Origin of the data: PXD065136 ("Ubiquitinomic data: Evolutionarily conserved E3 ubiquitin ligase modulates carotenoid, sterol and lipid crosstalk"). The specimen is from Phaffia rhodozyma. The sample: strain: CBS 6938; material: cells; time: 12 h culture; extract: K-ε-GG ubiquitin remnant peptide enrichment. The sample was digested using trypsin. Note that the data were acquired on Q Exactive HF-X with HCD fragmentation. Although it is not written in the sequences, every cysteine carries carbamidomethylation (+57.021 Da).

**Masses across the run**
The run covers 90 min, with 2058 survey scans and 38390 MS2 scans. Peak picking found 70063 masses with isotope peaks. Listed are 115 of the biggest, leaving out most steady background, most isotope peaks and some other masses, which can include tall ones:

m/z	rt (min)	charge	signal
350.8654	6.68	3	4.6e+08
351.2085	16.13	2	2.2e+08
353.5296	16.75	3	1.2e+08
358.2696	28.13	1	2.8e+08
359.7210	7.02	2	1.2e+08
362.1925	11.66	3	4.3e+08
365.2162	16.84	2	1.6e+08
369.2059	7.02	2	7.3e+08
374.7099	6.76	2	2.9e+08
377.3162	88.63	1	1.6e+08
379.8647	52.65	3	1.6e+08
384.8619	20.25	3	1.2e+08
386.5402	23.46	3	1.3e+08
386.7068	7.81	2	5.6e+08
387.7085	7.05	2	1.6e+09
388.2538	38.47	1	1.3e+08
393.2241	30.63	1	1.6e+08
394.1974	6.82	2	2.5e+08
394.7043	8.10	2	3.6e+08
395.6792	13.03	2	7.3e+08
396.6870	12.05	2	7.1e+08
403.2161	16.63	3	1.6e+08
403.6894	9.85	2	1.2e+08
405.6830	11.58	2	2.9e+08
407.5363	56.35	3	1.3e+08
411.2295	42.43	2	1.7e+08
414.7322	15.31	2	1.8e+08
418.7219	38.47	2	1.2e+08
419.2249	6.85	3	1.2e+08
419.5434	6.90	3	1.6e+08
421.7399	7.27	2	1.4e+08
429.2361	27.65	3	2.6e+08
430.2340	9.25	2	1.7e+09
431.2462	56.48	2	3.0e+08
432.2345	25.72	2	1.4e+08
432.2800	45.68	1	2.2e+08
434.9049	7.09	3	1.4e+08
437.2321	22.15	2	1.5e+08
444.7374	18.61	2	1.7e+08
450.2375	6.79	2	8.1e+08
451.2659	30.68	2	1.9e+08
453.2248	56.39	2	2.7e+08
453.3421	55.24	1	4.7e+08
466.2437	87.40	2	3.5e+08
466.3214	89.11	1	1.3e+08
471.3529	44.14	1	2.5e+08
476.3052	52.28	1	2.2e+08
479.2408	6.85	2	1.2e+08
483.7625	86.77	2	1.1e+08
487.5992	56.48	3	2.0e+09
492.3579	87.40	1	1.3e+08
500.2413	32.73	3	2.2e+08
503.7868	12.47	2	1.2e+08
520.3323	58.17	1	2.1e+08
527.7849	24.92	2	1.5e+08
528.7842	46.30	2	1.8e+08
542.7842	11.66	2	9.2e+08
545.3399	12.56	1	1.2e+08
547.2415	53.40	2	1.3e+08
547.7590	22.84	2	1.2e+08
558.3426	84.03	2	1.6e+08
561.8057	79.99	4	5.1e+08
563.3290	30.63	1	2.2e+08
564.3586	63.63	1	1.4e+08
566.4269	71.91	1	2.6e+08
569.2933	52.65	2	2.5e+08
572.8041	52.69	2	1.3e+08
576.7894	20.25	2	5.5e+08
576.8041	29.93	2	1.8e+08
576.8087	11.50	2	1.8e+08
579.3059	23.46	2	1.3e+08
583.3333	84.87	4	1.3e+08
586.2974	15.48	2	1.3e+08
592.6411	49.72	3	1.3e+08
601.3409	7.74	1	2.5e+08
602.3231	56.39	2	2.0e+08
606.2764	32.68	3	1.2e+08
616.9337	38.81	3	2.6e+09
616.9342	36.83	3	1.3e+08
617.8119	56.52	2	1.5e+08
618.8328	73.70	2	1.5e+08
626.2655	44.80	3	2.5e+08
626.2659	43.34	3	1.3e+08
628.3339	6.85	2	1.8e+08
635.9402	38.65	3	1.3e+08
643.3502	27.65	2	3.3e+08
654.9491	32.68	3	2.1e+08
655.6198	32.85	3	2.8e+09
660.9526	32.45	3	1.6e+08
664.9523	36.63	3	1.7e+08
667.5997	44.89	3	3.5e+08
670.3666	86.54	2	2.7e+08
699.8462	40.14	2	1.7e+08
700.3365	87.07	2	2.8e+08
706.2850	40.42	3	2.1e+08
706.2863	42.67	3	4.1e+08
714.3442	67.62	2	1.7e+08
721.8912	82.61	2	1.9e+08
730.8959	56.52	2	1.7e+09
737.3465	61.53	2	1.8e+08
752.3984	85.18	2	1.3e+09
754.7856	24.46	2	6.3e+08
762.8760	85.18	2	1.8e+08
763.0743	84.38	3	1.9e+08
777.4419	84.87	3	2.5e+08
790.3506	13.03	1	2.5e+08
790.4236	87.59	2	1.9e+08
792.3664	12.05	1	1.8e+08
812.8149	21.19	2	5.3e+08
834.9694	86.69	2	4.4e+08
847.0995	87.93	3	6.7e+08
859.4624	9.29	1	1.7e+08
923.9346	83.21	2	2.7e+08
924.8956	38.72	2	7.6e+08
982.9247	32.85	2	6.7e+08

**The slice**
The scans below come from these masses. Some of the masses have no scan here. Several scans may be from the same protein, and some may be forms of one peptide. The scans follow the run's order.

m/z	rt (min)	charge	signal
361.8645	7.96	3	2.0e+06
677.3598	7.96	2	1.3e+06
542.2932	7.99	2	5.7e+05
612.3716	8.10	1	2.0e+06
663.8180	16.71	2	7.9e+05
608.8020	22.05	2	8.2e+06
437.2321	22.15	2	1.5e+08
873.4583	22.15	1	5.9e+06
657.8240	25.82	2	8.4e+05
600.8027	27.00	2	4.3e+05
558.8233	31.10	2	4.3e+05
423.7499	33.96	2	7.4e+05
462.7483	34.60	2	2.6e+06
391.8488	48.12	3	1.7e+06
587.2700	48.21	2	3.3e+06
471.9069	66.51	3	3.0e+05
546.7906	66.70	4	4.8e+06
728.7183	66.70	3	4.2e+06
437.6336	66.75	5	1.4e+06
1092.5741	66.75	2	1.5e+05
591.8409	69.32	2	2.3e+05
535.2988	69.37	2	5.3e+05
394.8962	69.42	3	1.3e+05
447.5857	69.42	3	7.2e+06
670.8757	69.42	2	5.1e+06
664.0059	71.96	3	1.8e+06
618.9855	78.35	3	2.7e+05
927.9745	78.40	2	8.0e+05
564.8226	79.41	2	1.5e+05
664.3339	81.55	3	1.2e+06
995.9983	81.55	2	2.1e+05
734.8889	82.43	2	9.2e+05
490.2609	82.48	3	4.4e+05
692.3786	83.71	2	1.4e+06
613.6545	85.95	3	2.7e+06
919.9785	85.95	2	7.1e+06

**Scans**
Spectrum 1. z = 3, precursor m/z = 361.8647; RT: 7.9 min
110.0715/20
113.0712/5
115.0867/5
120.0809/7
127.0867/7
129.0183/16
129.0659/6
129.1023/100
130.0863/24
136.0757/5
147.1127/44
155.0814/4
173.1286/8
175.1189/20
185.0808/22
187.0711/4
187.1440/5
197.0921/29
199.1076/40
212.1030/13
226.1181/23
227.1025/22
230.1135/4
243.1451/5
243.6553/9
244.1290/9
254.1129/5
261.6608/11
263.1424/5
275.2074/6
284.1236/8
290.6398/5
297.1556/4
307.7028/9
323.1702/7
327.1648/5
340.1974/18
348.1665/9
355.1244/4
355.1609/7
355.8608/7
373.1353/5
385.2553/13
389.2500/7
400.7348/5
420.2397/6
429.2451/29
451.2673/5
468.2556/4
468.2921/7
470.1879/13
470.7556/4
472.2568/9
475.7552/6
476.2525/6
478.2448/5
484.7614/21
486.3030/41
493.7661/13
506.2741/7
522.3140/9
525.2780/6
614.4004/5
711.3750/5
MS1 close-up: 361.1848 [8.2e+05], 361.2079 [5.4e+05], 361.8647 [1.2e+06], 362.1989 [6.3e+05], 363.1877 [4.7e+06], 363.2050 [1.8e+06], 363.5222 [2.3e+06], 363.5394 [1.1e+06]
Best hit: PEGADKPNKK - 99%
From: Fructose-bisphosphate aldolase (A0A0F7SJ72, Phaffia rhodozyma)
Interpreted peaks:
129.1023	y1-H2O
147.1127	y1
486.3030	y4
199.1076	a2
429.2451	y8 2+
130.0863	y1-NH3
227.1025	b2
484.7614	y9-H2O 2+
340.1974	int. KPN
212.1030	int. PN
470.1879	b5
493.7661	y9 2+
307.7028	y5 2+
243.6553	y4 2+
244.1290	int. DK
284.1236	b3
355.8608	parent-H2O 3+
355.1609	b4
468.2921	y4-H2O
389.2500	y3
275.2074	y2
129.0659	int. GA
420.2397	y8-H2O 2+
290.6398	b6-H2O 2+
614.4004	y5
400.7348	y7 2+
243.1451	int. NK
327.1648	a4
373.1353	int. EGAD
187.0711	int. EG

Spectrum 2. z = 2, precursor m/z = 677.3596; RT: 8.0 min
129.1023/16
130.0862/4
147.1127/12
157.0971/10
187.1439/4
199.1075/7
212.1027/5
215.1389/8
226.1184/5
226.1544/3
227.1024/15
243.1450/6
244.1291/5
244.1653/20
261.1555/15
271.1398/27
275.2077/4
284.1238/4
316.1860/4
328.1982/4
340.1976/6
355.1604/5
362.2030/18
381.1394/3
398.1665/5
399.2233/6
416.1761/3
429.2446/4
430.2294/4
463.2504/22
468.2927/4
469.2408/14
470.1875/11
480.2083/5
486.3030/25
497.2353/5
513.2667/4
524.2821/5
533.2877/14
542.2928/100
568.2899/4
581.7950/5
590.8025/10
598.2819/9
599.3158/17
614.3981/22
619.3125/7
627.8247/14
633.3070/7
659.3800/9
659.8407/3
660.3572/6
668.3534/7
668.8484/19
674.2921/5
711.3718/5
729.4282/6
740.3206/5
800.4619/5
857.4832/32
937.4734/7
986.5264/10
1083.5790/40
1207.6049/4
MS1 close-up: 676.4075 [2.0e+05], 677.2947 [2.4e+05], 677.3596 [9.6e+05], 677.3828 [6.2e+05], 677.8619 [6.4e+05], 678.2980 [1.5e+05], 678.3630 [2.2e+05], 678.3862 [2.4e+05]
Against scan 1, this peptide measures about 270.13 Da heavier. The two peak together, so the shorter may have broken off the longer in the ion source. Recurring here: scan 1's y1, y2, y4, y5 and y8 2+. Shifted by that mass: scan 1's b2 to 497.2353 (b5 here), b5 to 740.3206 (b8 here).
Best hit: VGNPEGADKPNKK - 99%
From: Fructose-bisphosphate aldolase (A0A0F7SJ72, Phaffia rhodozyma)
Interpreted peaks:
542.2928	y10 2+
1083.5790	y10
857.4832	y8
271.1398	b3
486.3030	y4
614.3981	y5
668.8484	parent-NH3 2+
599.3158	y11 2+
129.1023	a2
227.1024	int. PE
627.8247	y12 2+
533.2877	y10-H2O 2+
469.2408	a5
147.1127	y1
470.1875	int. PEGAD
157.0971	b2
986.5264	y9
590.8025	y11-NH3 2+
598.2819	int. PEGADK
668.3534	parent-H2O 2+
199.1075	int. PE-CO
619.3125	y12-NH3 2+
729.4282	y6
243.1450	a3
340.1976	int. KPN
800.4619	y7
480.2083	b5-NH3
244.1291	int. DK
740.3206	b8
355.1604	int. PEGA
212.1027	int. NP
398.1665	int. GNPE
497.2353	b5
275.2077	y2
130.0862	y1-NH3
429.2446	y8 2+
284.1238	int. PEG
1207.6049	b12
468.2927	y4-H2O
226.1544	int. KP

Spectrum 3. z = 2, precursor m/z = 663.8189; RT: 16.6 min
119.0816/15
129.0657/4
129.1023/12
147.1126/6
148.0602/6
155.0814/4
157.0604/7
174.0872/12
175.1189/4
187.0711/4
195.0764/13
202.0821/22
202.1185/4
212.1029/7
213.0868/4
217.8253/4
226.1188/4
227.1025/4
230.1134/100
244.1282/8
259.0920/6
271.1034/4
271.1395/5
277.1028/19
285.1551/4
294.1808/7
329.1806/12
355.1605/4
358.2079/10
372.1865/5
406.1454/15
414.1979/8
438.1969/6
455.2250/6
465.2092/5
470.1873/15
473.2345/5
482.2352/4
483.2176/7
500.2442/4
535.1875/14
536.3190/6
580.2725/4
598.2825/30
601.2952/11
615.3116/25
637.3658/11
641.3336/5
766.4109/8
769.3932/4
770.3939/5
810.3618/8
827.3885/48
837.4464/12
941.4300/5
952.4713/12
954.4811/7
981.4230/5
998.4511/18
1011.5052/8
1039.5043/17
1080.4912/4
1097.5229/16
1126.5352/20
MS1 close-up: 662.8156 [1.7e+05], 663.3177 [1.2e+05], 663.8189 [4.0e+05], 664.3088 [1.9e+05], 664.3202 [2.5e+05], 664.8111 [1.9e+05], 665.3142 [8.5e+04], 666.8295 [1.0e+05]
Best hit: TQVGNPEGADKPN - 99%
From: Fructose-bisphosphate aldolase (A0A0F7SJ72, Phaffia rhodozyma)
Interpreted peaks:
230.1134	b2
827.3885	y8
598.2825	int. PEGADK
998.4511	y10
1097.5229	b11
470.1873	int. PEGAD
329.1806	b3
601.2952	y6
358.2079	y3
810.3618	y8-NH3
414.1979	y8 2+
244.1282	int. DK
212.1029	b2-H2O
483.2176	b5-NH3
455.2250	y4-H2O
941.4300	y9
473.2345	y4
271.1395	int. VGN
981.4230	y10-NH3
372.1865	int. GADK
482.2352	b5-H2O
187.0711	int. EG
500.2442	b5
355.1605	int. PEGA
580.2725	b6-NH3
129.0657	int. GA
202.1185	a2
285.1551	int. QVG
227.1025	int. PE
213.0868	b2-NH3
1080.4912	b11-NH3

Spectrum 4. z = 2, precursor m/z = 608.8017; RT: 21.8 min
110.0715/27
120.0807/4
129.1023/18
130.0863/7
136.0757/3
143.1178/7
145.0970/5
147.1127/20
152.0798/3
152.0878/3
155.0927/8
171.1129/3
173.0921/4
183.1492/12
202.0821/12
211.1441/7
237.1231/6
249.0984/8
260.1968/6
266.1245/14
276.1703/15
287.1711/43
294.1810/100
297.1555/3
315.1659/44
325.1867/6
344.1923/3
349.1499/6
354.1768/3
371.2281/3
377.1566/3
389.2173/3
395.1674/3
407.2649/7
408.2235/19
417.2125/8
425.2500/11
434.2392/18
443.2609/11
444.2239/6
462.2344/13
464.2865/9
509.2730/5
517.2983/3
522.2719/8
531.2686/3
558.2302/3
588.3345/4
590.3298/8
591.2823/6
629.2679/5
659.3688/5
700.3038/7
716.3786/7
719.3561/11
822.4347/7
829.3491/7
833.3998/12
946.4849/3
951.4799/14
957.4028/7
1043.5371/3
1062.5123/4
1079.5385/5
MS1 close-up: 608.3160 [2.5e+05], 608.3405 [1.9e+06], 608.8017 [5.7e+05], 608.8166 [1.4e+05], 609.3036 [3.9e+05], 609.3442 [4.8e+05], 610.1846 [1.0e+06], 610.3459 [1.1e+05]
Best hit: HQEYAAEQLK - 99%
From: Fructose-bisphosphate aldolase (A0A0F7SJ72, Phaffia rhodozyma)
Interpreted peaks:
110.0715	Imm-H
147.1127	y1
129.1023	y1-H2O
951.4799	y8
266.1245	b2
249.0984	b2-NH3
829.3491	b7
130.0863	y1-NH3
822.4347	y7
700.3038	b6
957.4028	b8
260.1968	y2
659.3688	y6
1079.5385	y9
629.2679	b5
588.3345	y5
1062.5123	y9-NH3
377.1566	b3-H2O
395.1674	b3
531.2686	y9-H2O 2+
136.0757	Imm-Y
371.2281	y3-NH3
558.2302	b4
517.2983	y4

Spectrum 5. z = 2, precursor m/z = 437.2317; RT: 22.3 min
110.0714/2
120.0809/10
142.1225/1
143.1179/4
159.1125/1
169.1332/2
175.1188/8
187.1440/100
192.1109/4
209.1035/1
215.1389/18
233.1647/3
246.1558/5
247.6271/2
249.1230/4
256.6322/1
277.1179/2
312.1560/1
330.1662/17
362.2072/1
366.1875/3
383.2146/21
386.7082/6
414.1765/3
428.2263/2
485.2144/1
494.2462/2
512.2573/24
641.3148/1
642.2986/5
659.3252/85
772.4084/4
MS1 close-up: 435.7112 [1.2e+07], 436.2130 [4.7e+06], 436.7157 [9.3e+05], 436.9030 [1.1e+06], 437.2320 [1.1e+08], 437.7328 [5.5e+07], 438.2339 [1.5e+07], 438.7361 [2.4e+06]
Best hit: TLFEHAR - 99%
From: Fructose-bisphosphate aldolase (A0A0F7SJ72, Phaffia rhodozyma)
Interpreted peaks:
187.1440	a2
659.3252	y5
512.2573	y4
383.2146	y3
215.1389	b2
330.1662	y5 2+
120.0809	Imm-F
175.1188	y1
386.7082	y6 2+
246.1558	y2
642.2986	y5-NH3
772.4084	y6
249.1230	int. FE-CO
366.1875	y3-NH3
414.1765	int. FEH
277.1179	int. FE
494.2462	y4-H2O
110.0714	Imm-H
247.6271	y4-H2O 2+
428.2263	parent-H2O 2+
209.1035	int. HA
641.3148	y5-H2O
485.2144	int. FEHA
256.6322	y4 2+
362.2072	b3

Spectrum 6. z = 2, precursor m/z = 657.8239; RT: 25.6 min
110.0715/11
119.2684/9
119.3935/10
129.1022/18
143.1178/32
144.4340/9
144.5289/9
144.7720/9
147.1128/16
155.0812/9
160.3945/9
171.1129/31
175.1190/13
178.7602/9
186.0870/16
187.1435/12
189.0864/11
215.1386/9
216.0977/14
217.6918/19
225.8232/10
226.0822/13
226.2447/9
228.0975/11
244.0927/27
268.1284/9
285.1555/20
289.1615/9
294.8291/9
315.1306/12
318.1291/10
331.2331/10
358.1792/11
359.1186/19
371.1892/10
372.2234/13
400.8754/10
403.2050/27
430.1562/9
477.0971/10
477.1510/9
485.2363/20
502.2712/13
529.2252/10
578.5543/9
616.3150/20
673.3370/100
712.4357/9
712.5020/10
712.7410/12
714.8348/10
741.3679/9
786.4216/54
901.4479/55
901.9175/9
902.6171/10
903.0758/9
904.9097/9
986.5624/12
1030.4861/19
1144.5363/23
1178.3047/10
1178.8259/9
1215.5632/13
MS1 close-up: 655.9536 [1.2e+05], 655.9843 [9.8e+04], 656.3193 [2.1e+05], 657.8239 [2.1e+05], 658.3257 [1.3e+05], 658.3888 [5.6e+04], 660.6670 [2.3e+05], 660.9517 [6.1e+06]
Best hit: VANEDLGNVNRN - 99%
From: Fructose-bisphosphate aldolase (A0A0F7SJ72, Phaffia rhodozyma)
Interpreted peaks:
673.3370	y6
901.4479	y8
786.4216	y7
143.1178	a2
171.1129	b2
403.2050	y3
244.0927	int. NE
1144.5363	y10
285.1555	b3
616.3150	y5
1030.4861	y9
359.1186	int. NED
186.0870	int. AN
216.0977	int. NE-CO
226.0822	int. NE-H2O
1215.5632	y11
502.2712	y4
315.1306	int. ANE
529.2252	b5
430.1562	int. ANED
289.1615	y2
268.1284	b3-NH3

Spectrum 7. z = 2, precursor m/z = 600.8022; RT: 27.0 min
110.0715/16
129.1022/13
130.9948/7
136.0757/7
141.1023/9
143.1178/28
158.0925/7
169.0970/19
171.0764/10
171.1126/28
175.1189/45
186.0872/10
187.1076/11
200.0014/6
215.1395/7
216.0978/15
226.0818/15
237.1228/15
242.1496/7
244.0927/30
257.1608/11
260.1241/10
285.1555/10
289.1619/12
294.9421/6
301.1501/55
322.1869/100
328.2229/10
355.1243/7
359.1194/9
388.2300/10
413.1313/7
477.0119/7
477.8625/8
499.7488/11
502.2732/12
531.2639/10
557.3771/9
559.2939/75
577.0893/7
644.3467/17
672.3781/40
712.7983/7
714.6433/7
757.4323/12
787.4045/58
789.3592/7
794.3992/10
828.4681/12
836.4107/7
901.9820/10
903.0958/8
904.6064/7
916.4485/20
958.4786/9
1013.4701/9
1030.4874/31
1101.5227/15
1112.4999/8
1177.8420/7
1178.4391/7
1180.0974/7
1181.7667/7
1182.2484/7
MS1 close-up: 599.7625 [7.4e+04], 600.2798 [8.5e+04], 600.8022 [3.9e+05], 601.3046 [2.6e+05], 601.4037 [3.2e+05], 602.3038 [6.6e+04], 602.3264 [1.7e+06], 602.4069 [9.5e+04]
Relative to scan 6, the neutral mass is about 114.04 Da lighter. The peaks in common include scan 6's b2 and b3. Shifted by that mass: that scan's y2 to 175.1189 (y1 here), y3 to 289.1619 (y2 here), y4 to 388.2300 (y3 here), y5 to 502.2732 (y4 here), y6 to 559.2939 (y5 here).
Best hit: VANEDLGNVNR - 99%
From: Fructose-bisphosphate aldolase (A0A0F7SJ72, Phaffia rhodozyma)
Interpreted peaks:
559.2939	y5
787.4045	y7
175.1189	y1
672.3781	y6
1030.4874	y9
244.0927	int. NE
143.1178	a2
171.1126	b2
916.4485	y8
226.0818	int. NE-H2O
1101.5227	y10
216.0978	int. NE-CO
502.2732	y4
289.1619	y2
257.1608	a3
388.2300	y3
186.0872	int. AN
285.1555	b3
1013.4701	y9-NH3
359.1194	int. NED
158.0925	y1-NH3

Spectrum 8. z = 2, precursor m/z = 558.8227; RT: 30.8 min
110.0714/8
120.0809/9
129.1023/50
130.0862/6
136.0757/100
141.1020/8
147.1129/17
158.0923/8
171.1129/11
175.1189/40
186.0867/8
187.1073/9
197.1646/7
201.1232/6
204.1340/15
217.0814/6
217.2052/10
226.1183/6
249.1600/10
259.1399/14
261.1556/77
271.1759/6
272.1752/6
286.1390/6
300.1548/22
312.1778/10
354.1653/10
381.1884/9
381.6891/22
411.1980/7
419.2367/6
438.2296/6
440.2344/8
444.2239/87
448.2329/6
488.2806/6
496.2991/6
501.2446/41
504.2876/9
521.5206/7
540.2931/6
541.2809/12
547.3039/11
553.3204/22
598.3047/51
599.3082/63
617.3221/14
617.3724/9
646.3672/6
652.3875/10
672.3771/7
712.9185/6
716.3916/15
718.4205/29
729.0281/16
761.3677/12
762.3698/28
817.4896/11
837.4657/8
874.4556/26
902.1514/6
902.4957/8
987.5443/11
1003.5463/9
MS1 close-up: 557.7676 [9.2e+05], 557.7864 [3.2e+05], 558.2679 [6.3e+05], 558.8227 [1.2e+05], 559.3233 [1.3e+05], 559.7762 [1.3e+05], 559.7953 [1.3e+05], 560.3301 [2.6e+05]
Best hit: LGEVTLSK[GG]R - 90%
From: Fructose-bisphosphate aldolase (A0A0F7SJ72, Phaffia rhodozyma)
Interpreted peaks:
175.1189	y1
718.4205	y5
300.1548	b3
171.1129	b2
817.4896	y6
617.3724	y4
1003.5463	y8
504.2876	y3
158.0923	y1-NH3
Likely also present: KINNVVLCR/2 at m/z 558.32, with y3 448.2329, y4 547.3039, y5 646.3672, y7 874.4556, y8 987.5443

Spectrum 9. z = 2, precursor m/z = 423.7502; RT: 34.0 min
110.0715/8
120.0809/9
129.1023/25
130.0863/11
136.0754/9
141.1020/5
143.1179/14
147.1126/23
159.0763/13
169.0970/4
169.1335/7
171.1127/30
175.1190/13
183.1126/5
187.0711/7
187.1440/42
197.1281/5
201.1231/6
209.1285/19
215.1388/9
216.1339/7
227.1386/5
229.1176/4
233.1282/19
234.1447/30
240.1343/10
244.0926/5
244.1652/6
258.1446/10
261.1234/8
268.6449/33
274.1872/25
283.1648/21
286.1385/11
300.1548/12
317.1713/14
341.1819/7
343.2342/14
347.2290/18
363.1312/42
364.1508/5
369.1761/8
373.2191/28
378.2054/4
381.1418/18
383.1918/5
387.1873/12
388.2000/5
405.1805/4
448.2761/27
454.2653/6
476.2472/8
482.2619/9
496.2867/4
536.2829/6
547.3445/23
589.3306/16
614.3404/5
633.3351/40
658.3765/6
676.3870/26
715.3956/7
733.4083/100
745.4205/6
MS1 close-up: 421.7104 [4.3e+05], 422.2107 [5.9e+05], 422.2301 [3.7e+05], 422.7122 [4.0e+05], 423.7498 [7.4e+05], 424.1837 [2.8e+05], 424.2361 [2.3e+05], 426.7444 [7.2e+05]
Against scan 8, this peptide measures about 270.15 Da lighter. Recurring here: scan 8's b2 and b3. Shifted by that mass: that scan's y3 to 234.1447 (y2 here), y4 to 347.2290 (y3 here), y5 to 448.2761 (y4 here), y6 to 547.3445 (y5 here), y8 to 733.4083 (y7 here).
Best hit: LGEVTLSK - 99%
From: Fructose-bisphosphate aldolase (A0A0F7SJ72, Phaffia rhodozyma)
Interpreted peaks:
733.4083	y7
171.1127	b2
234.1447	y2
448.2761	y4
676.3870	y6
129.1023	y1-H2O
547.3445	y5
147.1126	y1
347.2290	y3
143.1179	a2
387.1873	int. GEVT
300.1548	b3
286.1385	int. GEV
130.0863	y1-NH3
482.2619	b5-H2O
216.1339	y2-H2O
715.3956	y7-H2O
658.3765	y6-H2O

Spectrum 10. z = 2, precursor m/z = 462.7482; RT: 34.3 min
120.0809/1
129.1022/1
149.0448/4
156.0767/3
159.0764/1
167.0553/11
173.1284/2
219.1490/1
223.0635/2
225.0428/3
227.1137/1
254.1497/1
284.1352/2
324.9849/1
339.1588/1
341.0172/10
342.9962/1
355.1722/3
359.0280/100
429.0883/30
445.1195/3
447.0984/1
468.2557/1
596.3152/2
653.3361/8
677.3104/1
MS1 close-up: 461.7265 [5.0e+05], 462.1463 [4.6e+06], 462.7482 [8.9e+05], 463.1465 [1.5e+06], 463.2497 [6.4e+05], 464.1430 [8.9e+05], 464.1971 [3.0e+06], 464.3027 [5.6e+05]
Best hit: ASIGGAIAGAH - 90%
From: Fructose-bisphosphate aldolase (A0A0F7SJ72, Phaffia rhodozyma)
Interpreted peaks:
653.3361	y8
156.0767	y1
355.1722	y4
284.1352	y3
596.3152	y7
159.0764	b2
254.1497	b3-H2O
468.2557	y5
227.1137	y2

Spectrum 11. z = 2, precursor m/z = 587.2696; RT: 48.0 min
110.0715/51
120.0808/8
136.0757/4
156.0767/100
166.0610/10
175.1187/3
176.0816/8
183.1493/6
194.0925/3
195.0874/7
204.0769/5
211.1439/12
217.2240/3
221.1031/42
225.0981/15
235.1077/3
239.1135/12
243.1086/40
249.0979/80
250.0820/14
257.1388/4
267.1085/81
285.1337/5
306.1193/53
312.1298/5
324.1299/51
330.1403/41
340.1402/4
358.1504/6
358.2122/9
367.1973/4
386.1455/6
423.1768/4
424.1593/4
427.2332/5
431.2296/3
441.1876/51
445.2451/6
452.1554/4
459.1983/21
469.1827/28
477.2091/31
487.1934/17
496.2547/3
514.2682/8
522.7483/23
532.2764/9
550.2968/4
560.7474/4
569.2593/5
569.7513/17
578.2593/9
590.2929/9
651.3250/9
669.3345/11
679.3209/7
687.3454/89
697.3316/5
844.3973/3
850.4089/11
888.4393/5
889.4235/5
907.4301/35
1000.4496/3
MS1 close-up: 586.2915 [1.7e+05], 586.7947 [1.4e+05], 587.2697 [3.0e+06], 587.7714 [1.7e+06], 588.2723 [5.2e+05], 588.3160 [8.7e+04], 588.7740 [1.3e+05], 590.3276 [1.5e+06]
Best hit: EHGYPLFSSH - 99%
From: Fructose-bisphosphate aldolase (A0A0F7SJ72, Phaffia rhodozyma)
Interpreted peaks:
156.0767	y1
687.3454	y6
267.1085	b2
249.0979	b2-H2O
306.1193	b3-H2O
324.1299	b3
110.0715	Imm-H
330.1403	y3
243.1086	y2
907.4301	y8
477.2091	y4
469.1827	b4-H2O
522.7483	y9 2+
459.1983	y4-H2O
487.1934	b4
225.0981	y2-H2O
211.1439	int. PL
239.1135	a2
850.4089	y7
669.3345	y6-H2O
532.2764	int. PLFSS
358.2122	int. PLF
590.2929	y5
578.2593	parent-H2O 2+
120.0808	Imm-F
679.3209	b6-H2O
195.0874	int. HG
358.1504	int. HGY
445.2451	int. PLFS
183.1493	int. PL-CO
889.4235	y8-H2O
312.1298	y3-H2O
697.3316	b6
136.0757	Imm-Y
431.2296	int. GYPL
1000.4496	b9-H2O
235.1077	int. FS
844.3973	b7

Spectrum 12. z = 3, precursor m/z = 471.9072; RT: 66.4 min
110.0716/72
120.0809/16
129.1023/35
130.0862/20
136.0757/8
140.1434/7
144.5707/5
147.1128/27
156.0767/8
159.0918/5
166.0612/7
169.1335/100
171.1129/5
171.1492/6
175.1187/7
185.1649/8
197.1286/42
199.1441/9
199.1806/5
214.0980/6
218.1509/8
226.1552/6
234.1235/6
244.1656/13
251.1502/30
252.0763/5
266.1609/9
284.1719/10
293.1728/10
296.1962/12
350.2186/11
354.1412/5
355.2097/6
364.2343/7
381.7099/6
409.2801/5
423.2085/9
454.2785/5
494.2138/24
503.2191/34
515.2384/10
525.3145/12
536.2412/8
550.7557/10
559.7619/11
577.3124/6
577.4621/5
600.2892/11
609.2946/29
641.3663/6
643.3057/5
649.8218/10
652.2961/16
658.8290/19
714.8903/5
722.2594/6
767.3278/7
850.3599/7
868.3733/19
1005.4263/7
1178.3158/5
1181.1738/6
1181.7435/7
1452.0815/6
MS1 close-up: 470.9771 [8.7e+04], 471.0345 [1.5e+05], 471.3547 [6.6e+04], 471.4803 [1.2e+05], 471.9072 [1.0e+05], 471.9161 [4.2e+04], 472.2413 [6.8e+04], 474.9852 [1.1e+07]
Best hit: PVVLHTDHCAHK - 99%
From: Fructose-bisphosphate aldolase (A0A0F7SJ72, Phaffia rhodozyma)
Interpreted peaks:
169.1335	a2
110.0716	Imm-H
197.1286	b2
129.1023	y1-H2O
503.2191	y8 2+
251.1502	int. LH
609.2946	y10 2+
147.1128	y1
494.2138	y8-H2O 2+
130.0862	y1-NH3
868.3733	y7
658.8290	y11 2+
652.2961	y5
296.1962	b3
559.7619	y9 2+
600.2892	y10-H2O 2+
350.2186	int. VLH
515.2384	y4
649.8218	y11-H2O 2+
550.7557	y9-H2O 2+
284.1719	y2
199.1441	int. VV
266.1609	y2-H2O
767.3278	y6
1005.4263	y8
850.3599	y7-H2O
171.1492	int. VV-CO
381.7099	b7 2+
355.2097	y3
409.2801	b4
354.1412	int. HTD

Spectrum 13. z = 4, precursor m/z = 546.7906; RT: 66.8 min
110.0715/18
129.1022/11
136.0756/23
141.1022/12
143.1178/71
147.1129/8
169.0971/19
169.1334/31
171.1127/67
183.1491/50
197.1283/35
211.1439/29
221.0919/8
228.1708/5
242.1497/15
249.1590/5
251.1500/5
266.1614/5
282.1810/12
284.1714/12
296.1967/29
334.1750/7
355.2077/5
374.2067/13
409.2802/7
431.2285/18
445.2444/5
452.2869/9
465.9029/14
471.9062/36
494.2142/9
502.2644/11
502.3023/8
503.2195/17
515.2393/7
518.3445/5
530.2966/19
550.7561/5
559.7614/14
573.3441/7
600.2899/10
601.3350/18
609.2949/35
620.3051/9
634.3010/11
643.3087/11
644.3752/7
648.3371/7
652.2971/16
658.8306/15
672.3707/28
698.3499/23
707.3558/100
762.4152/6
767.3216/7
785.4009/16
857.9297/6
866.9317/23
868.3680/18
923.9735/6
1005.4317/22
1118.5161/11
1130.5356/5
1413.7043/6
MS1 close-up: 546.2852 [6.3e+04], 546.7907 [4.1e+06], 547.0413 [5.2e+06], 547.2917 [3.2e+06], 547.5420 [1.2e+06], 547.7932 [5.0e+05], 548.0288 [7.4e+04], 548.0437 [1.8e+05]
Relative to scan 12, the neutral mass is about 770.43 Da heavier. Recurring here: scan 12's y5, y6, y7, y8, y8 2+, y9 2+, y10 2+ and y11 2+.
Best hit: AVAPLYGVPVVLHTDHCAHK - 99%
From: Fructose-bisphosphate aldolase (A0A0F7SJ72, Phaffia rhodozyma)
Interpreted peaks:
707.3558	y12 2+
143.1178	a2
171.1127	b2
183.1491	int. PL-CO
471.9062	y12 3+
197.1283	int. VP
609.2949	y10 2+
169.1334	int. VP-CO
211.1439	int. PL
296.1967	int. VPV
672.3707	b7
136.0756	Imm-Y
866.9317	y15 2+
698.3499	y12-H2O 2+
1005.4317	y8
530.2966	int. PLYGV
169.0971	int. AP
110.0715	Imm-H
431.2285	int. PLYG
868.3680	y7
503.2195	y8 2+
652.2971	y5
785.4009	y14 2+
658.8306	y11 2+
242.1497	b3
559.7614	y9 2+
374.2067	int. PLY
141.1022	int. AP-CO
284.1714	y2
282.1810	int. APL
129.1022	y1-H2O
1118.5161	y9
600.2899	y10-H2O 2+
494.2142	y8-H2O 2+
452.2869	b5
147.1129	y1
221.0919	int. YG
409.2802	int. PVVL
767.3216	y6
515.2393	y4
648.3371	y17 3+
334.1750	int. LYG
644.3752	a7
1413.7043	y12
857.9297	y15-H2O 2+
550.7561	y9-H2O 2+
251.1500	int. LH
445.2444	int. APLY
266.1614	y2-H2O
355.2077	y3

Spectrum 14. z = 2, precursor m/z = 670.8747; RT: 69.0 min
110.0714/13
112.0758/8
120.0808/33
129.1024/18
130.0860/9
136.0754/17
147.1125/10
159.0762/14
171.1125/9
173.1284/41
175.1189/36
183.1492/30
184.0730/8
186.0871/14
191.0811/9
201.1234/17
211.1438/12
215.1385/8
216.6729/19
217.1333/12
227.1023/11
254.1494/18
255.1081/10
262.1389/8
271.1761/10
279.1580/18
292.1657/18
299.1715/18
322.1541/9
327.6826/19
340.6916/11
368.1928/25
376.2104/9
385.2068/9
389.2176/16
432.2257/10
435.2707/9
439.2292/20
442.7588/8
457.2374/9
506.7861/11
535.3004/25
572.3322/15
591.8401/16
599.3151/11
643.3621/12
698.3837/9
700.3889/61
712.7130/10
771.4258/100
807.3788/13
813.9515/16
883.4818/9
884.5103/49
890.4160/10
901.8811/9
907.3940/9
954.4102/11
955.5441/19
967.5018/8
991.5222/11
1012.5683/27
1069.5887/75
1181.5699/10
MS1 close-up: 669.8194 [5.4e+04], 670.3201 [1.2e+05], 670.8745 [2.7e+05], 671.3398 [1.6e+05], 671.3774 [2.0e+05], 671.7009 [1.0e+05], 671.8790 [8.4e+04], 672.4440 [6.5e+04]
Relative to scan 10, the neutral mass is about 416.25 Da heavier. Shared peaks include scan 10's b2. Shifted by that mass: that scan's y1 to 572.3322 (y4 here), y2 to 643.3621 (y5 here), y3 to 700.3889 (y6 here), y4 to 771.4258 (y7 here), y5 to 884.5103 (y8 here).
Best hit: ASIGGAIAGAHFIR - 99%
From: Fructose-bisphosphate aldolase (A0A0F7SJ72, Phaffia rhodozyma)
Interpreted peaks:
771.4258	y7
1069.5887	y11
700.3889	y6
884.5103	y8
173.1284	int. SI-CO
175.1189	y1
120.0808	Imm-F
1012.5683	y10
535.3004	y11 2+
368.1928	b5-H2O
439.2292	b6-H2O
955.5441	y9
254.1494	b3-H2O
299.1715	int. IGGA
201.1234	int. SI
591.8401	y12 2+
572.3322	y4
159.0762	b2
186.0871	int. GGA
110.0714	Imm-H
643.3621	y5
506.7861	y10 2+
271.1761	y2-NH3
698.3837	b9
457.2374	b6
171.1125	int. IG
435.2707	y3
442.7588	y8 2+

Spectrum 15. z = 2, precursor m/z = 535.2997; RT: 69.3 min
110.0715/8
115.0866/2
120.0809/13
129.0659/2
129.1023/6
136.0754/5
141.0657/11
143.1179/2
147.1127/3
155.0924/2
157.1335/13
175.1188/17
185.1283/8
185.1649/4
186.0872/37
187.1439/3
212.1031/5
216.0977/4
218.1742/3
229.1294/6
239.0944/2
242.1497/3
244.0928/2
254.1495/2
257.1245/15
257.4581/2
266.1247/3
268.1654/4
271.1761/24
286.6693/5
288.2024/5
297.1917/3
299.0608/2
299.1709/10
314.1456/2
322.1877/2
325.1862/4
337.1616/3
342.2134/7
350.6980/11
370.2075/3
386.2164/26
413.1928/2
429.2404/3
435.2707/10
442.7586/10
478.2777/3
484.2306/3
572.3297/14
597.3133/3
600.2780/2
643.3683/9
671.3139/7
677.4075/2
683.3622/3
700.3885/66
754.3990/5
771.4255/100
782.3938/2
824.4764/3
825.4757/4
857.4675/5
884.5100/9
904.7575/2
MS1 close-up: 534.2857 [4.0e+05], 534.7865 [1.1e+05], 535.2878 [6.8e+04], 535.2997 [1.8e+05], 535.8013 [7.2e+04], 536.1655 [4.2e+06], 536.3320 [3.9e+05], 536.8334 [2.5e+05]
Against scan 14, this peptide measures about 271.15 Da lighter. Recurring here: scan 14's y1, y3, y4, y5, y6, y7, y8 and y8 2+. Moved by the same mass: that scan's b6 to 186.0872 (b3 here).
Best hit: GGAIAGAHFIR - 99%
From: Fructose-bisphosphate aldolase (A0A0F7SJ72, Phaffia rhodozyma)
Interpreted peaks:
771.4255	y7
700.3885	y6
186.0872	b3
386.2164	y7 2+
271.1761	y2-NH3
175.1188	y1
572.3297	y4
120.0809	Imm-F
157.1335	int. AI-CO
350.6980	y6 2+
435.2707	y3
442.7586	y8 2+
299.1709	b4
884.5100	y8
643.3683	y5
185.1283	int. AI
110.0715	Imm-H
342.2134	a5
754.3990	y7-NH3
288.2024	y2
478.2777	y9 2+
266.1247	int. GAH
683.3622	y6-NH3
242.1497	int. GAI
370.2075	b5
337.1616	int. AGAH
413.1928	int. GAHF
129.0659	int. GA
322.1877	y5 2+
782.3938	b9

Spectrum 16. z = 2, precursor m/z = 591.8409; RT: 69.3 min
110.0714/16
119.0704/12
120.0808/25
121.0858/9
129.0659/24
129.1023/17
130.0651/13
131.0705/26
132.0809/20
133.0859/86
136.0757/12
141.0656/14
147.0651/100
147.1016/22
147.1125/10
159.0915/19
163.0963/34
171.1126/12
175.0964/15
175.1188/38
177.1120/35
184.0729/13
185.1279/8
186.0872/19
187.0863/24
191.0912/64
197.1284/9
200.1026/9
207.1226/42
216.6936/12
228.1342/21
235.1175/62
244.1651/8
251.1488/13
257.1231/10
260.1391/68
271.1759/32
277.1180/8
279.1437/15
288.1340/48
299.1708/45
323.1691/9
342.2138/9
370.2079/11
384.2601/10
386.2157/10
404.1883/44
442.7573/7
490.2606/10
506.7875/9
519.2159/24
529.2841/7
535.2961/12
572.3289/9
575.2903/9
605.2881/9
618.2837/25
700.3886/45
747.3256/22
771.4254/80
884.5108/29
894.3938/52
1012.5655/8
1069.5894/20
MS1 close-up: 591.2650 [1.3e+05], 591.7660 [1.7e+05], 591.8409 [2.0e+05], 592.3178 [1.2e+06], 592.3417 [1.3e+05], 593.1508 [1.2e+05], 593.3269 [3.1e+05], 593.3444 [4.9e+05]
Relative to scan 15, the neutral mass is about 113.08 Da heavier. Recurring here: that scan's y1, y4, y6, y7, y7 2+, y8 and y8 2+. Shifted by that mass: scan 15's b3 to 299.1708 (b4 here).
Best hit: IGGAIAGAHFIR - 99%
From: Fructose-bisphosphate aldolase (A0A0F7SJ72, Phaffia rhodozyma)
Interpreted peaks:
771.4254	y7
700.3886	y6
299.1708	b4
175.1188	y1
271.1759	y2-NH3
884.5108	y8
120.0808	Imm-F
228.1342	b3
1069.5894	y11
186.0872	int. GGA
110.0714	Imm-H
171.1126	b2
535.2961	y11 2+
386.2157	y7 2+
572.3289	y4
200.1026	int. AGA
506.7875	y10 2+
1012.5655	y10
442.7573	y8 2+

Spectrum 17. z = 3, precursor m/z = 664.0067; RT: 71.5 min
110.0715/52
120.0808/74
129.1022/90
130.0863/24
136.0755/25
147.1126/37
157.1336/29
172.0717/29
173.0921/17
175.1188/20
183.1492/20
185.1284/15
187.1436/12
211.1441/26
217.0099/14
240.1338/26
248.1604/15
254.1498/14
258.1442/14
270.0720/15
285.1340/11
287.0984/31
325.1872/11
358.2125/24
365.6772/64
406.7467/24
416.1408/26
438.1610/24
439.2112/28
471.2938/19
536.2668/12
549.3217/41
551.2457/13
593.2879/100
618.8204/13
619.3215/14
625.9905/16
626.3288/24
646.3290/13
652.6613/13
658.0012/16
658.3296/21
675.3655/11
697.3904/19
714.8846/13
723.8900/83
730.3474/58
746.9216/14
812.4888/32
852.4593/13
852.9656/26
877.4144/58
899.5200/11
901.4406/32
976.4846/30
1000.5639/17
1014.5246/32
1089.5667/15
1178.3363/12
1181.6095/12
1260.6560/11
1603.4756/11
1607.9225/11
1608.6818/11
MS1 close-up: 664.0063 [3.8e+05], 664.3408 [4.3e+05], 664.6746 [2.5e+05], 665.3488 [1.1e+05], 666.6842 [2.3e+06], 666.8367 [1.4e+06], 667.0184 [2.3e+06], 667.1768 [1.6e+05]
Best hit: NGDEKPLFLVFHGGSGSTK - 99%
From: Fructose-bisphosphate aldolase (A0A0F7SJ72, Phaffia rhodozyma)
Interpreted peaks:
593.2879	y7
129.1022	y1-H2O
723.8900	y14 2+
120.0808	Imm-F
365.6772	y8 2+
877.4144	y9
730.3474	y8
110.0715	Imm-H
147.1126	y1
1014.5246	b9
901.4406	b8
287.0984	b3
976.4846	y10
172.0717	b2
439.2112	y9 2+
211.1441	int. PL
852.9656	y16 2+ M+1
416.1408	b4
240.1338	int. EK-H2O
130.0863	y1-NH3
626.3288	y18 3+ M+1
358.2125	int. PLF
658.3296	parent-NH3 3+
183.1492	int. PL-CO
471.2938	int. PLFL
658.0012	parent-H2O 3+
625.9905	y18 3+
270.0720	b3-NH3
1089.5667	y11
248.1604	y2
619.3215	y12 2+ M+1
258.1442	int. EK
714.8846	y14-H2O 2+
852.4593	y16 2+
618.8204	y12 2+
536.2668	y6
1260.6560	b11
675.3655	y13 2+
285.1340	int. FH

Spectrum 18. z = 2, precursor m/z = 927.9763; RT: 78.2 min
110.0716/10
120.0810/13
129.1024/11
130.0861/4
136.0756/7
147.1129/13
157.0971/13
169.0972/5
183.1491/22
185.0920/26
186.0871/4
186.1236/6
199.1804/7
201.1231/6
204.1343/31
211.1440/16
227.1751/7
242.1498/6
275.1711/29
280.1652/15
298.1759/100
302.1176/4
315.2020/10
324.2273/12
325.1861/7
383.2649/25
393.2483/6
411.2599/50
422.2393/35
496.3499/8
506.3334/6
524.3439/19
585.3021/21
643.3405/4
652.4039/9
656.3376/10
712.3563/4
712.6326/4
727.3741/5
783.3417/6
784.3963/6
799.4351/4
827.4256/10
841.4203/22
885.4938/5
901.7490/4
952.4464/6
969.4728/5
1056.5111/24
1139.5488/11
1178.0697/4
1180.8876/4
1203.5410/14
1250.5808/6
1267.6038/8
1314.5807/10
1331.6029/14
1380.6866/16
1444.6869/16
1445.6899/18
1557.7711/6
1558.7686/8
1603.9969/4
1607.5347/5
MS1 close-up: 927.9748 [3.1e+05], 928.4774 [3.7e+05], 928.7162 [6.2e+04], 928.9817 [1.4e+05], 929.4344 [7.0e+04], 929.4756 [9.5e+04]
Best hit: SPIILQM[Oxidation]SQGGAAYFAGK - 99%
From: Fructose-bisphosphate aldolase (A0A0F7SJ72, Phaffia rhodozyma)
Interpreted peaks:
298.1759	b3
411.2599	b4
422.2393	y4
204.1343	y2
275.1711	y3
185.0920	b2
383.2649	a4
1056.5111	y11
841.4203	y9
183.1491	int. PI-CO
585.3021	y5
524.3439	b5
1445.6899	y14 M+1
211.1440	int. PI
1380.6866	y14-CH4SO
1444.6869	y14
280.1652	b3-H2O
1331.6029	y13
1203.5410	y12
157.0971	a2
147.1129	y1
120.0810	Imm-F
324.2273	int. PII
1139.5488	y12-CH4SO
129.1024	y1-H2O
656.3376	y6
1314.5807	y13-NH3
827.4256	y16-NH3 2+
652.4039	b6
1267.6038	y13-CH4SO
496.3499	a5
1558.7686	y15 M+1
199.1804	int. II-CO
227.1751	int. II
136.0756	Imm-Y
784.3963	y8
952.4464	y10-NH3
186.1236	y2-H2O
393.2483	b4-H2O
1557.7711	y15
242.1498	int. LQ
506.3334	b5-H2O
969.4728	y10
727.3741	y7
130.0861	y1-NH3
799.4351	b7
186.0871	int. QG

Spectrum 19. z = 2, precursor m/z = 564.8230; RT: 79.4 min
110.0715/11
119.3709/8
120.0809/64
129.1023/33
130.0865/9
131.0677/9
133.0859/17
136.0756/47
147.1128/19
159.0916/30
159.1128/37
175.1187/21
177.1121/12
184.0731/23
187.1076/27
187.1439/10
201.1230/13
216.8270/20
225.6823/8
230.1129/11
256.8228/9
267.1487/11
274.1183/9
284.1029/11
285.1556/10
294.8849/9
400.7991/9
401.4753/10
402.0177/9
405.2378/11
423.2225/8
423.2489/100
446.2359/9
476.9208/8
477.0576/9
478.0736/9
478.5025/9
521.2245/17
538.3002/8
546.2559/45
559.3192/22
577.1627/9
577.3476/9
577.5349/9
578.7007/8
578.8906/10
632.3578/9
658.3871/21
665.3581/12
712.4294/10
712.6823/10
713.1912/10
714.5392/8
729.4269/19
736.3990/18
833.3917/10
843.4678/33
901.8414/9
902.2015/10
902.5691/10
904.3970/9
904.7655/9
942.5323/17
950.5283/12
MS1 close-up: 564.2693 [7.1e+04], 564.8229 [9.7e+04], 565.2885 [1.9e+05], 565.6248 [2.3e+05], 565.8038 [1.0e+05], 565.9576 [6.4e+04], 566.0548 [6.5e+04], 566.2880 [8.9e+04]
Best hit: SVVNAVLEAAR - 99%
From: Fructose-bisphosphate aldolase (A0A0F7SJ72, Phaffia rhodozyma)
Interpreted peaks:
159.1128	a2
843.4678	y8
187.1076	b2
559.3192	y5
658.3871	y6
175.1187	y1
729.4269	y7
942.5323	y9
446.2359	y4

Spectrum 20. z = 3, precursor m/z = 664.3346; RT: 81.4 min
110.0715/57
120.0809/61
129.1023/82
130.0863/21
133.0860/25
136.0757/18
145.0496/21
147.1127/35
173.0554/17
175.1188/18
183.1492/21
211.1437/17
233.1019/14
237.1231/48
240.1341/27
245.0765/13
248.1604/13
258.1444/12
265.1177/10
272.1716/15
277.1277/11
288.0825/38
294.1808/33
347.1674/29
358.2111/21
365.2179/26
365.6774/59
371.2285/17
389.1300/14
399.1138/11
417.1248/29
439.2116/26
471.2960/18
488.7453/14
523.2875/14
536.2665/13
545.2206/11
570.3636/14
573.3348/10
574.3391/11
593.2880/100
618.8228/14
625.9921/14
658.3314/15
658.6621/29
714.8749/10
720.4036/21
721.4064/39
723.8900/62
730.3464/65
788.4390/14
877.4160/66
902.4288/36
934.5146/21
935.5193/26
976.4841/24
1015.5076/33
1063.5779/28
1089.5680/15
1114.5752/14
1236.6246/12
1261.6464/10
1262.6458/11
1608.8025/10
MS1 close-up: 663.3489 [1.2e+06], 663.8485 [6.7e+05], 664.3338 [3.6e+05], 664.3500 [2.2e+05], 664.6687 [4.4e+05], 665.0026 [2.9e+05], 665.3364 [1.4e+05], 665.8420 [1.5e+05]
Relative to scan 17, the neutral mass is about 0.98 Da heavier. Shared peaks include scan 17's y8 2+, y9, y9 2+, y10, y11, y12 2+, y14 2+ and y18 3+. Moved by the same mass: that scan's b2 to 173.0554, b3 to 288.0825, b4 to 417.1248, b8 to 902.4288, b9 to 1015.5076.
Best hit: N[Deamidated]GDEKPLFLVFHGGSGSTK - 98%
From: Fructose-bisphosphate aldolase (A0A0F7SJ72, Phaffia rhodozyma)
Interpreted peaks:
593.2880	y7
129.1023	y1-H2O
877.4160	y9
730.3464	y8
723.8900	y14 2+
120.0809	Imm-F
365.6774	y8 2+
110.0715	Imm-H
288.0825	b3
902.4288	b8
147.1127	y1
1015.5076	b9
658.6621	parent-NH3 3+
417.1248	b4
240.1341	int. EK-H2O
439.2116	y9 2+
976.4841	y10
183.1492	int. PL-CO
358.2111	int. PLF
130.0863	y1-NH3
471.2960	int. PLFL
211.1437	int. PL
173.0554	b2
658.3314	parent-H2O 3+
1089.5680	y11
389.1300	a4
570.3636	int. PLFLV
488.7453	y10 2+
618.8228	y12 2+
1114.5752	b10
625.9921	y18 3+
536.2665	y6
248.1604	y2
245.0765	int. DE
258.1444	int. EK
1262.6458	b11 M+1
545.2206	b5
399.1138	b4-H2O
1261.6464	b11

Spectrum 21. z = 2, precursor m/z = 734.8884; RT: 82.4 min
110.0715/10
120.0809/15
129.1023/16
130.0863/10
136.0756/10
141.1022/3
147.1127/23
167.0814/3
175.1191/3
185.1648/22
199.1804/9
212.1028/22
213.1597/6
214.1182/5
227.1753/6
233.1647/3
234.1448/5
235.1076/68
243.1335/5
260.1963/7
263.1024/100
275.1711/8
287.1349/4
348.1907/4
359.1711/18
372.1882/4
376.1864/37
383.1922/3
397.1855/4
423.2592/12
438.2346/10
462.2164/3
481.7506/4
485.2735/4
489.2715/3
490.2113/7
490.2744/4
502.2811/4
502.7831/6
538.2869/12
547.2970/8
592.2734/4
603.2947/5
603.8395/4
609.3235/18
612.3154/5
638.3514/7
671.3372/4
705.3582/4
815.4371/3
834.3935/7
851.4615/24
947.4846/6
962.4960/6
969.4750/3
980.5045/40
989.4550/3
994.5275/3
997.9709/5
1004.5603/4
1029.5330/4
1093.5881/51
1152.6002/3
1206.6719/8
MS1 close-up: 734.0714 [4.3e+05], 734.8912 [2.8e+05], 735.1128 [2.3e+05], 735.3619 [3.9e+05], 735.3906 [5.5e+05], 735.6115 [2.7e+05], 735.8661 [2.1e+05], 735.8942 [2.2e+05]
Best hit: DFILEK[GG]ADYLK - 99%
From: Fructose-bisphosphate aldolase (A0A0F7SJ72, Phaffia rhodozyma)
Interpreted peaks:
263.1024	b2
235.1076	a2
1093.5881	y8
980.5045	y7
376.1864	b3
851.4615	y6
147.1127	y1
609.3235	y5
129.1023	y1-H2O
120.0809	Imm-F
538.2869	y4
423.2592	y3
136.0756	Imm-Y
130.0863	y1-NH3
199.1804	int. IL-CO
547.2970	y8 2+
1206.6719	y9
260.1963	y2
962.4960	y7-H2O
227.1753	int. IL
243.1335	int. LE
592.2734	int. K[GG]ADY
372.1882	int. EK[GG]
348.1907	a3
603.8395	y9 2+
481.7506	y7-H2O 2+
485.2735	int. LEK[GG]
489.2715	b4

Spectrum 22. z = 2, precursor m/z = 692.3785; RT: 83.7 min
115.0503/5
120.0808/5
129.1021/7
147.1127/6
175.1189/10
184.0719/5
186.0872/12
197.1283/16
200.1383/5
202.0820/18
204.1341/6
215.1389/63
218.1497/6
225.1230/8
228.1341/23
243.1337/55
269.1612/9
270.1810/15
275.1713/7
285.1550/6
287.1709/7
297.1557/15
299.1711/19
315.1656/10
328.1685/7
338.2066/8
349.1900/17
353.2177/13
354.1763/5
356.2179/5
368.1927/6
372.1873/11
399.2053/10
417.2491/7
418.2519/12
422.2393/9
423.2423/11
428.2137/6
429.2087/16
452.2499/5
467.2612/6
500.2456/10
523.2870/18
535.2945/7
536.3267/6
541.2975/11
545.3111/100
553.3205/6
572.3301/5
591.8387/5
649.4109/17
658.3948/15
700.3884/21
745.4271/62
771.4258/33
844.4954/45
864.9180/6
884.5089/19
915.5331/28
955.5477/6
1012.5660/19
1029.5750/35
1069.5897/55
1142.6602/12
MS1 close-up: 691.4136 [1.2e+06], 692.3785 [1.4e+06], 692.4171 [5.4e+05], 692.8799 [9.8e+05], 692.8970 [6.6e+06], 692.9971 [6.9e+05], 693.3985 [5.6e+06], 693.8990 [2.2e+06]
Relative to scan 14, this peptide measures about 43.01 Da heavier. The peaks in common include that scan's y6, y7, y8, y9, y10, y11, y11 2+ and y12 2+. Moved by the same mass: scan 14's b2 to 202.0820, b6 to 500.2456.
Best hit: [Carbamyl]-ASIGGAIAGAHFIR - 75%
From: Fructose-bisphosphate aldolase (A0A0F7SJ72, Phaffia rhodozyma), if the peptide is right
Interpreted peaks:
1069.5897	y11
771.4258	y7
228.1341	int. IGG
700.3884	y6
884.5089	y8
1012.5660	y10
299.1711	int. IGGA
202.0820	b2
429.2087	b5
297.1557	b3-H2O
186.0872	int. GGA
372.1873	b4
175.1189	y1
315.1656	b3
500.2456	b6
287.1709	a3
535.2945	y11 2+
955.5477	y9
184.0719	b2-H2O
572.3301	y4
120.0808	Imm-F
354.1763	b4-H2O
115.0503	b1
591.8387	y12 2+

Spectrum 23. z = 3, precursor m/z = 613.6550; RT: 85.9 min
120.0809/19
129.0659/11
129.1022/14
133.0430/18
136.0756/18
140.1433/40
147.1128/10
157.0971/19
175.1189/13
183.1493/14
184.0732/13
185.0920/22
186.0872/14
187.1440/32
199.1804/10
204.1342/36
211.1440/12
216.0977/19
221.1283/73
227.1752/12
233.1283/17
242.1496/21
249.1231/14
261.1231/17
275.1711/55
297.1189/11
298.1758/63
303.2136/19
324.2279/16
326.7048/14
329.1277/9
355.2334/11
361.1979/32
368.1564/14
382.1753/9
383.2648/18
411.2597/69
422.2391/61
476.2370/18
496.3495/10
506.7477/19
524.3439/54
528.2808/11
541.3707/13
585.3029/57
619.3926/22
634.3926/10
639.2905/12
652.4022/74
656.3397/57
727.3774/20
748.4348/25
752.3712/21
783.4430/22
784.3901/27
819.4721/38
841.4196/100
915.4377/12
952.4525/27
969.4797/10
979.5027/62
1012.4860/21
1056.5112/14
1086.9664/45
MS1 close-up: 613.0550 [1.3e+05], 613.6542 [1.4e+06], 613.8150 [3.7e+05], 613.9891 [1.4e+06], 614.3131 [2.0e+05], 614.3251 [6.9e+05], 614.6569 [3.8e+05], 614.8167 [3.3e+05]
Against scan 18, the neutral mass is about 15.99 Da lighter. The peaks in common include that scan's y3, y4, y5, y6, y7, y9, y10 and y11. Shifted by that mass: scan 18's b7 to 783.4430.
Best hit: SPIILQMSQGGAAYFAGK - 99%
From: Fructose-bisphosphate aldolase (A0A0F7SJ72, Phaffia rhodozyma)
Interpreted peaks:
841.4196	y9
652.4022	b6
411.2597	b4
298.1758	b3
422.2391	y4
585.3029	y5
656.3397	y6
275.1711	y3
524.3439	b5
204.1342	y2
952.4525	y10-NH3
783.4430	b7
185.0920	b2
242.1496	int. LQ
727.3774	y7
216.0977	int. SQ
120.0809	Imm-F
157.0971	a2
136.0756	Imm-Y
383.2648	a4
324.2279	int. PII
183.1493	int. PI-CO
129.1022	y1-H2O
186.0872	int. QG
1056.5112	y11
211.1440	int. PI
227.1752	int. II
355.2334	int. ILQ
129.0659	int. GA
496.3495	a5
147.1128	y1
969.4797	y10
199.1804	int. II-CO
634.3926	b6-H2O
382.1753	int. AYF
Likely also present: TFCAEFALLR/2 at m/z 614.31, with y1 175.1189, b2 249.1231, y5 619.3926, y6 748.4348, y7 819.4721, y8 979.5027

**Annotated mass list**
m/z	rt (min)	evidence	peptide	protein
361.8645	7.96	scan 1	PEGADKPNKK	Fructose-bisphosphate aldolase (A0A0F7SJ72)
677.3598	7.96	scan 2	VGNPEGADKPNKK	Fructose-bisphosphate aldolase (A0A0F7SJ72)
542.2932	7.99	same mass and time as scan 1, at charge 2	PEGADKPNKK	Fructose-bisphosphate aldolase (A0A0F7SJ72)
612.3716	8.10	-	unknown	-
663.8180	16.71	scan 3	TQVGNPEGADKPN	Fructose-bisphosphate aldolase (A0A0F7SJ72)
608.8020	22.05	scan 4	HQEYAAEQLK	Fructose-bisphosphate aldolase (A0A0F7SJ72)
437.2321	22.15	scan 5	TLFEHAR	Fructose-bisphosphate aldolase (A0A0F7SJ72)
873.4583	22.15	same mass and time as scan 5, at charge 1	TLFEHAR	Fructose-bisphosphate aldolase (A0A0F7SJ72)
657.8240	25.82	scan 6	VANEDLGNVNRN	Fructose-bisphosphate aldolase (A0A0F7SJ72)
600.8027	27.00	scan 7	VANEDLGNVNR	Fructose-bisphosphate aldolase (A0A0F7SJ72)
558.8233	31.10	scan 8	LGEVTLSK[GG]R	Fructose-bisphosphate aldolase (A0A0F7SJ72)
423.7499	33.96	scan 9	LGEVTLSK	Fructose-bisphosphate aldolase (A0A0F7SJ72)
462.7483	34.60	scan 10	ASIGGAIAGAH	Fructose-bisphosphate aldolase (A0A0F7SJ72)
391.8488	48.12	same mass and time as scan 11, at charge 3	EHGYPLFSSH	Fructose-bisphosphate aldolase (A0A0F7SJ72)
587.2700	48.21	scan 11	EHGYPLFSSH	Fructose-bisphosphate aldolase (A0A0F7SJ72)
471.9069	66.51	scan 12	PVVLHTDHCAHK	Fructose-bisphosphate aldolase (A0A0F7SJ72)
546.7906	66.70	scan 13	AVAPLYGVPVVLHTDHCAHK	Fructose-bisphosphate aldolase (A0A0F7SJ72)
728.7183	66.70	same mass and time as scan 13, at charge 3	AVAPLYGVPVVLHTDHCAHK	Fructose-bisphosphate aldolase (A0A0F7SJ72)
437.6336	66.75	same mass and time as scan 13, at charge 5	AVAPLYGVPVVLHTDHCAHK	Fructose-bisphosphate aldolase (A0A0F7SJ72)
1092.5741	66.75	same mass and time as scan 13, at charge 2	AVAPLYGVPVVLHTDHCAHK	Fructose-bisphosphate aldolase (A0A0F7SJ72)
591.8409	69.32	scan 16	IGGAIAGAHFIR	Fructose-bisphosphate aldolase (A0A0F7SJ72)
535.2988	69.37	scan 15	GGAIAGAHFIR	Fructose-bisphosphate aldolase (A0A0F7SJ72)
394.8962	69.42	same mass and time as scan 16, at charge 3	IGGAIAGAHFIR	Fructose-bisphosphate aldolase (A0A0F7SJ72)
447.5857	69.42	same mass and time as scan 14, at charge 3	ASIGGAIAGAHFIR	Fructose-bisphosphate aldolase (A0A0F7SJ72)
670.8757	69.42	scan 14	ASIGGAIAGAHFIR	Fructose-bisphosphate aldolase (A0A0F7SJ72)
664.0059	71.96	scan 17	NGDEKPLFLVFHGGSGSTK	Fructose-bisphosphate aldolase (A0A0F7SJ72)
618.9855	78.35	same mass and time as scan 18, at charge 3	SPIILQM[Oxidation]SQGGAAYFAGK	Fructose-bisphosphate aldolase (A0A0F7SJ72)
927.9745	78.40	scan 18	SPIILQM[Oxidation]SQGGAAYFAGK	Fructose-bisphosphate aldolase (A0A0F7SJ72)
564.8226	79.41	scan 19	SVVNAVLEAAR	Fructose-bisphosphate aldolase (A0A0F7SJ72)
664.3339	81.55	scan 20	N[Deamidated]GDEKPLFLVFHGGSGSTK	Fructose-bisphosphate aldolase (A0A0F7SJ72)
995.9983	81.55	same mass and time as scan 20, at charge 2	N[Deamidated]GDEKPLFLVFHGGSGSTK	Fructose-bisphosphate aldolase (A0A0F7SJ72)
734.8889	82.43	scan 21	DFILEK[GG]ADYLK	Fructose-bisphosphate aldolase (A0A0F7SJ72)
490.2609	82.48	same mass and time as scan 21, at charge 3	DFILEK[GG]ADYLK	Fructose-bisphosphate aldolase (A0A0F7SJ72)
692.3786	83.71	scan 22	[Carbamyl]-ASIGGAIAGAHFIR (uncertain)	Fructose-bisphosphate aldolase (A0A0F7SJ72), if the peptide is right
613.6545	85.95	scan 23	SPIILQMSQGGAAYFAGK	Fructose-bisphosphate aldolase (A0A0F7SJ72)
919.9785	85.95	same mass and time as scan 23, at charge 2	SPIILQMSQGGAAYFAGK	Fructose-bisphosphate aldolase (A0A0F7SJ72)

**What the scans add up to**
- Scans 1, 2, 3, 4, 5, 6, 7, 8, 9, 10, 11, 12, 13, 14, 15, 16, 17, 18, 19, 20, 21 and 23: 20 peptides of Fructose-bisphosphate aldolase (A0A0F7SJ72, Phaffia rhodozyma). These scans cover residues 21-27, 42-52, 56-73, 82-115, 133-142, 245-273, 303-328, 338-346 and 349-360 of its 360 residues. Scan 22 may belong here too.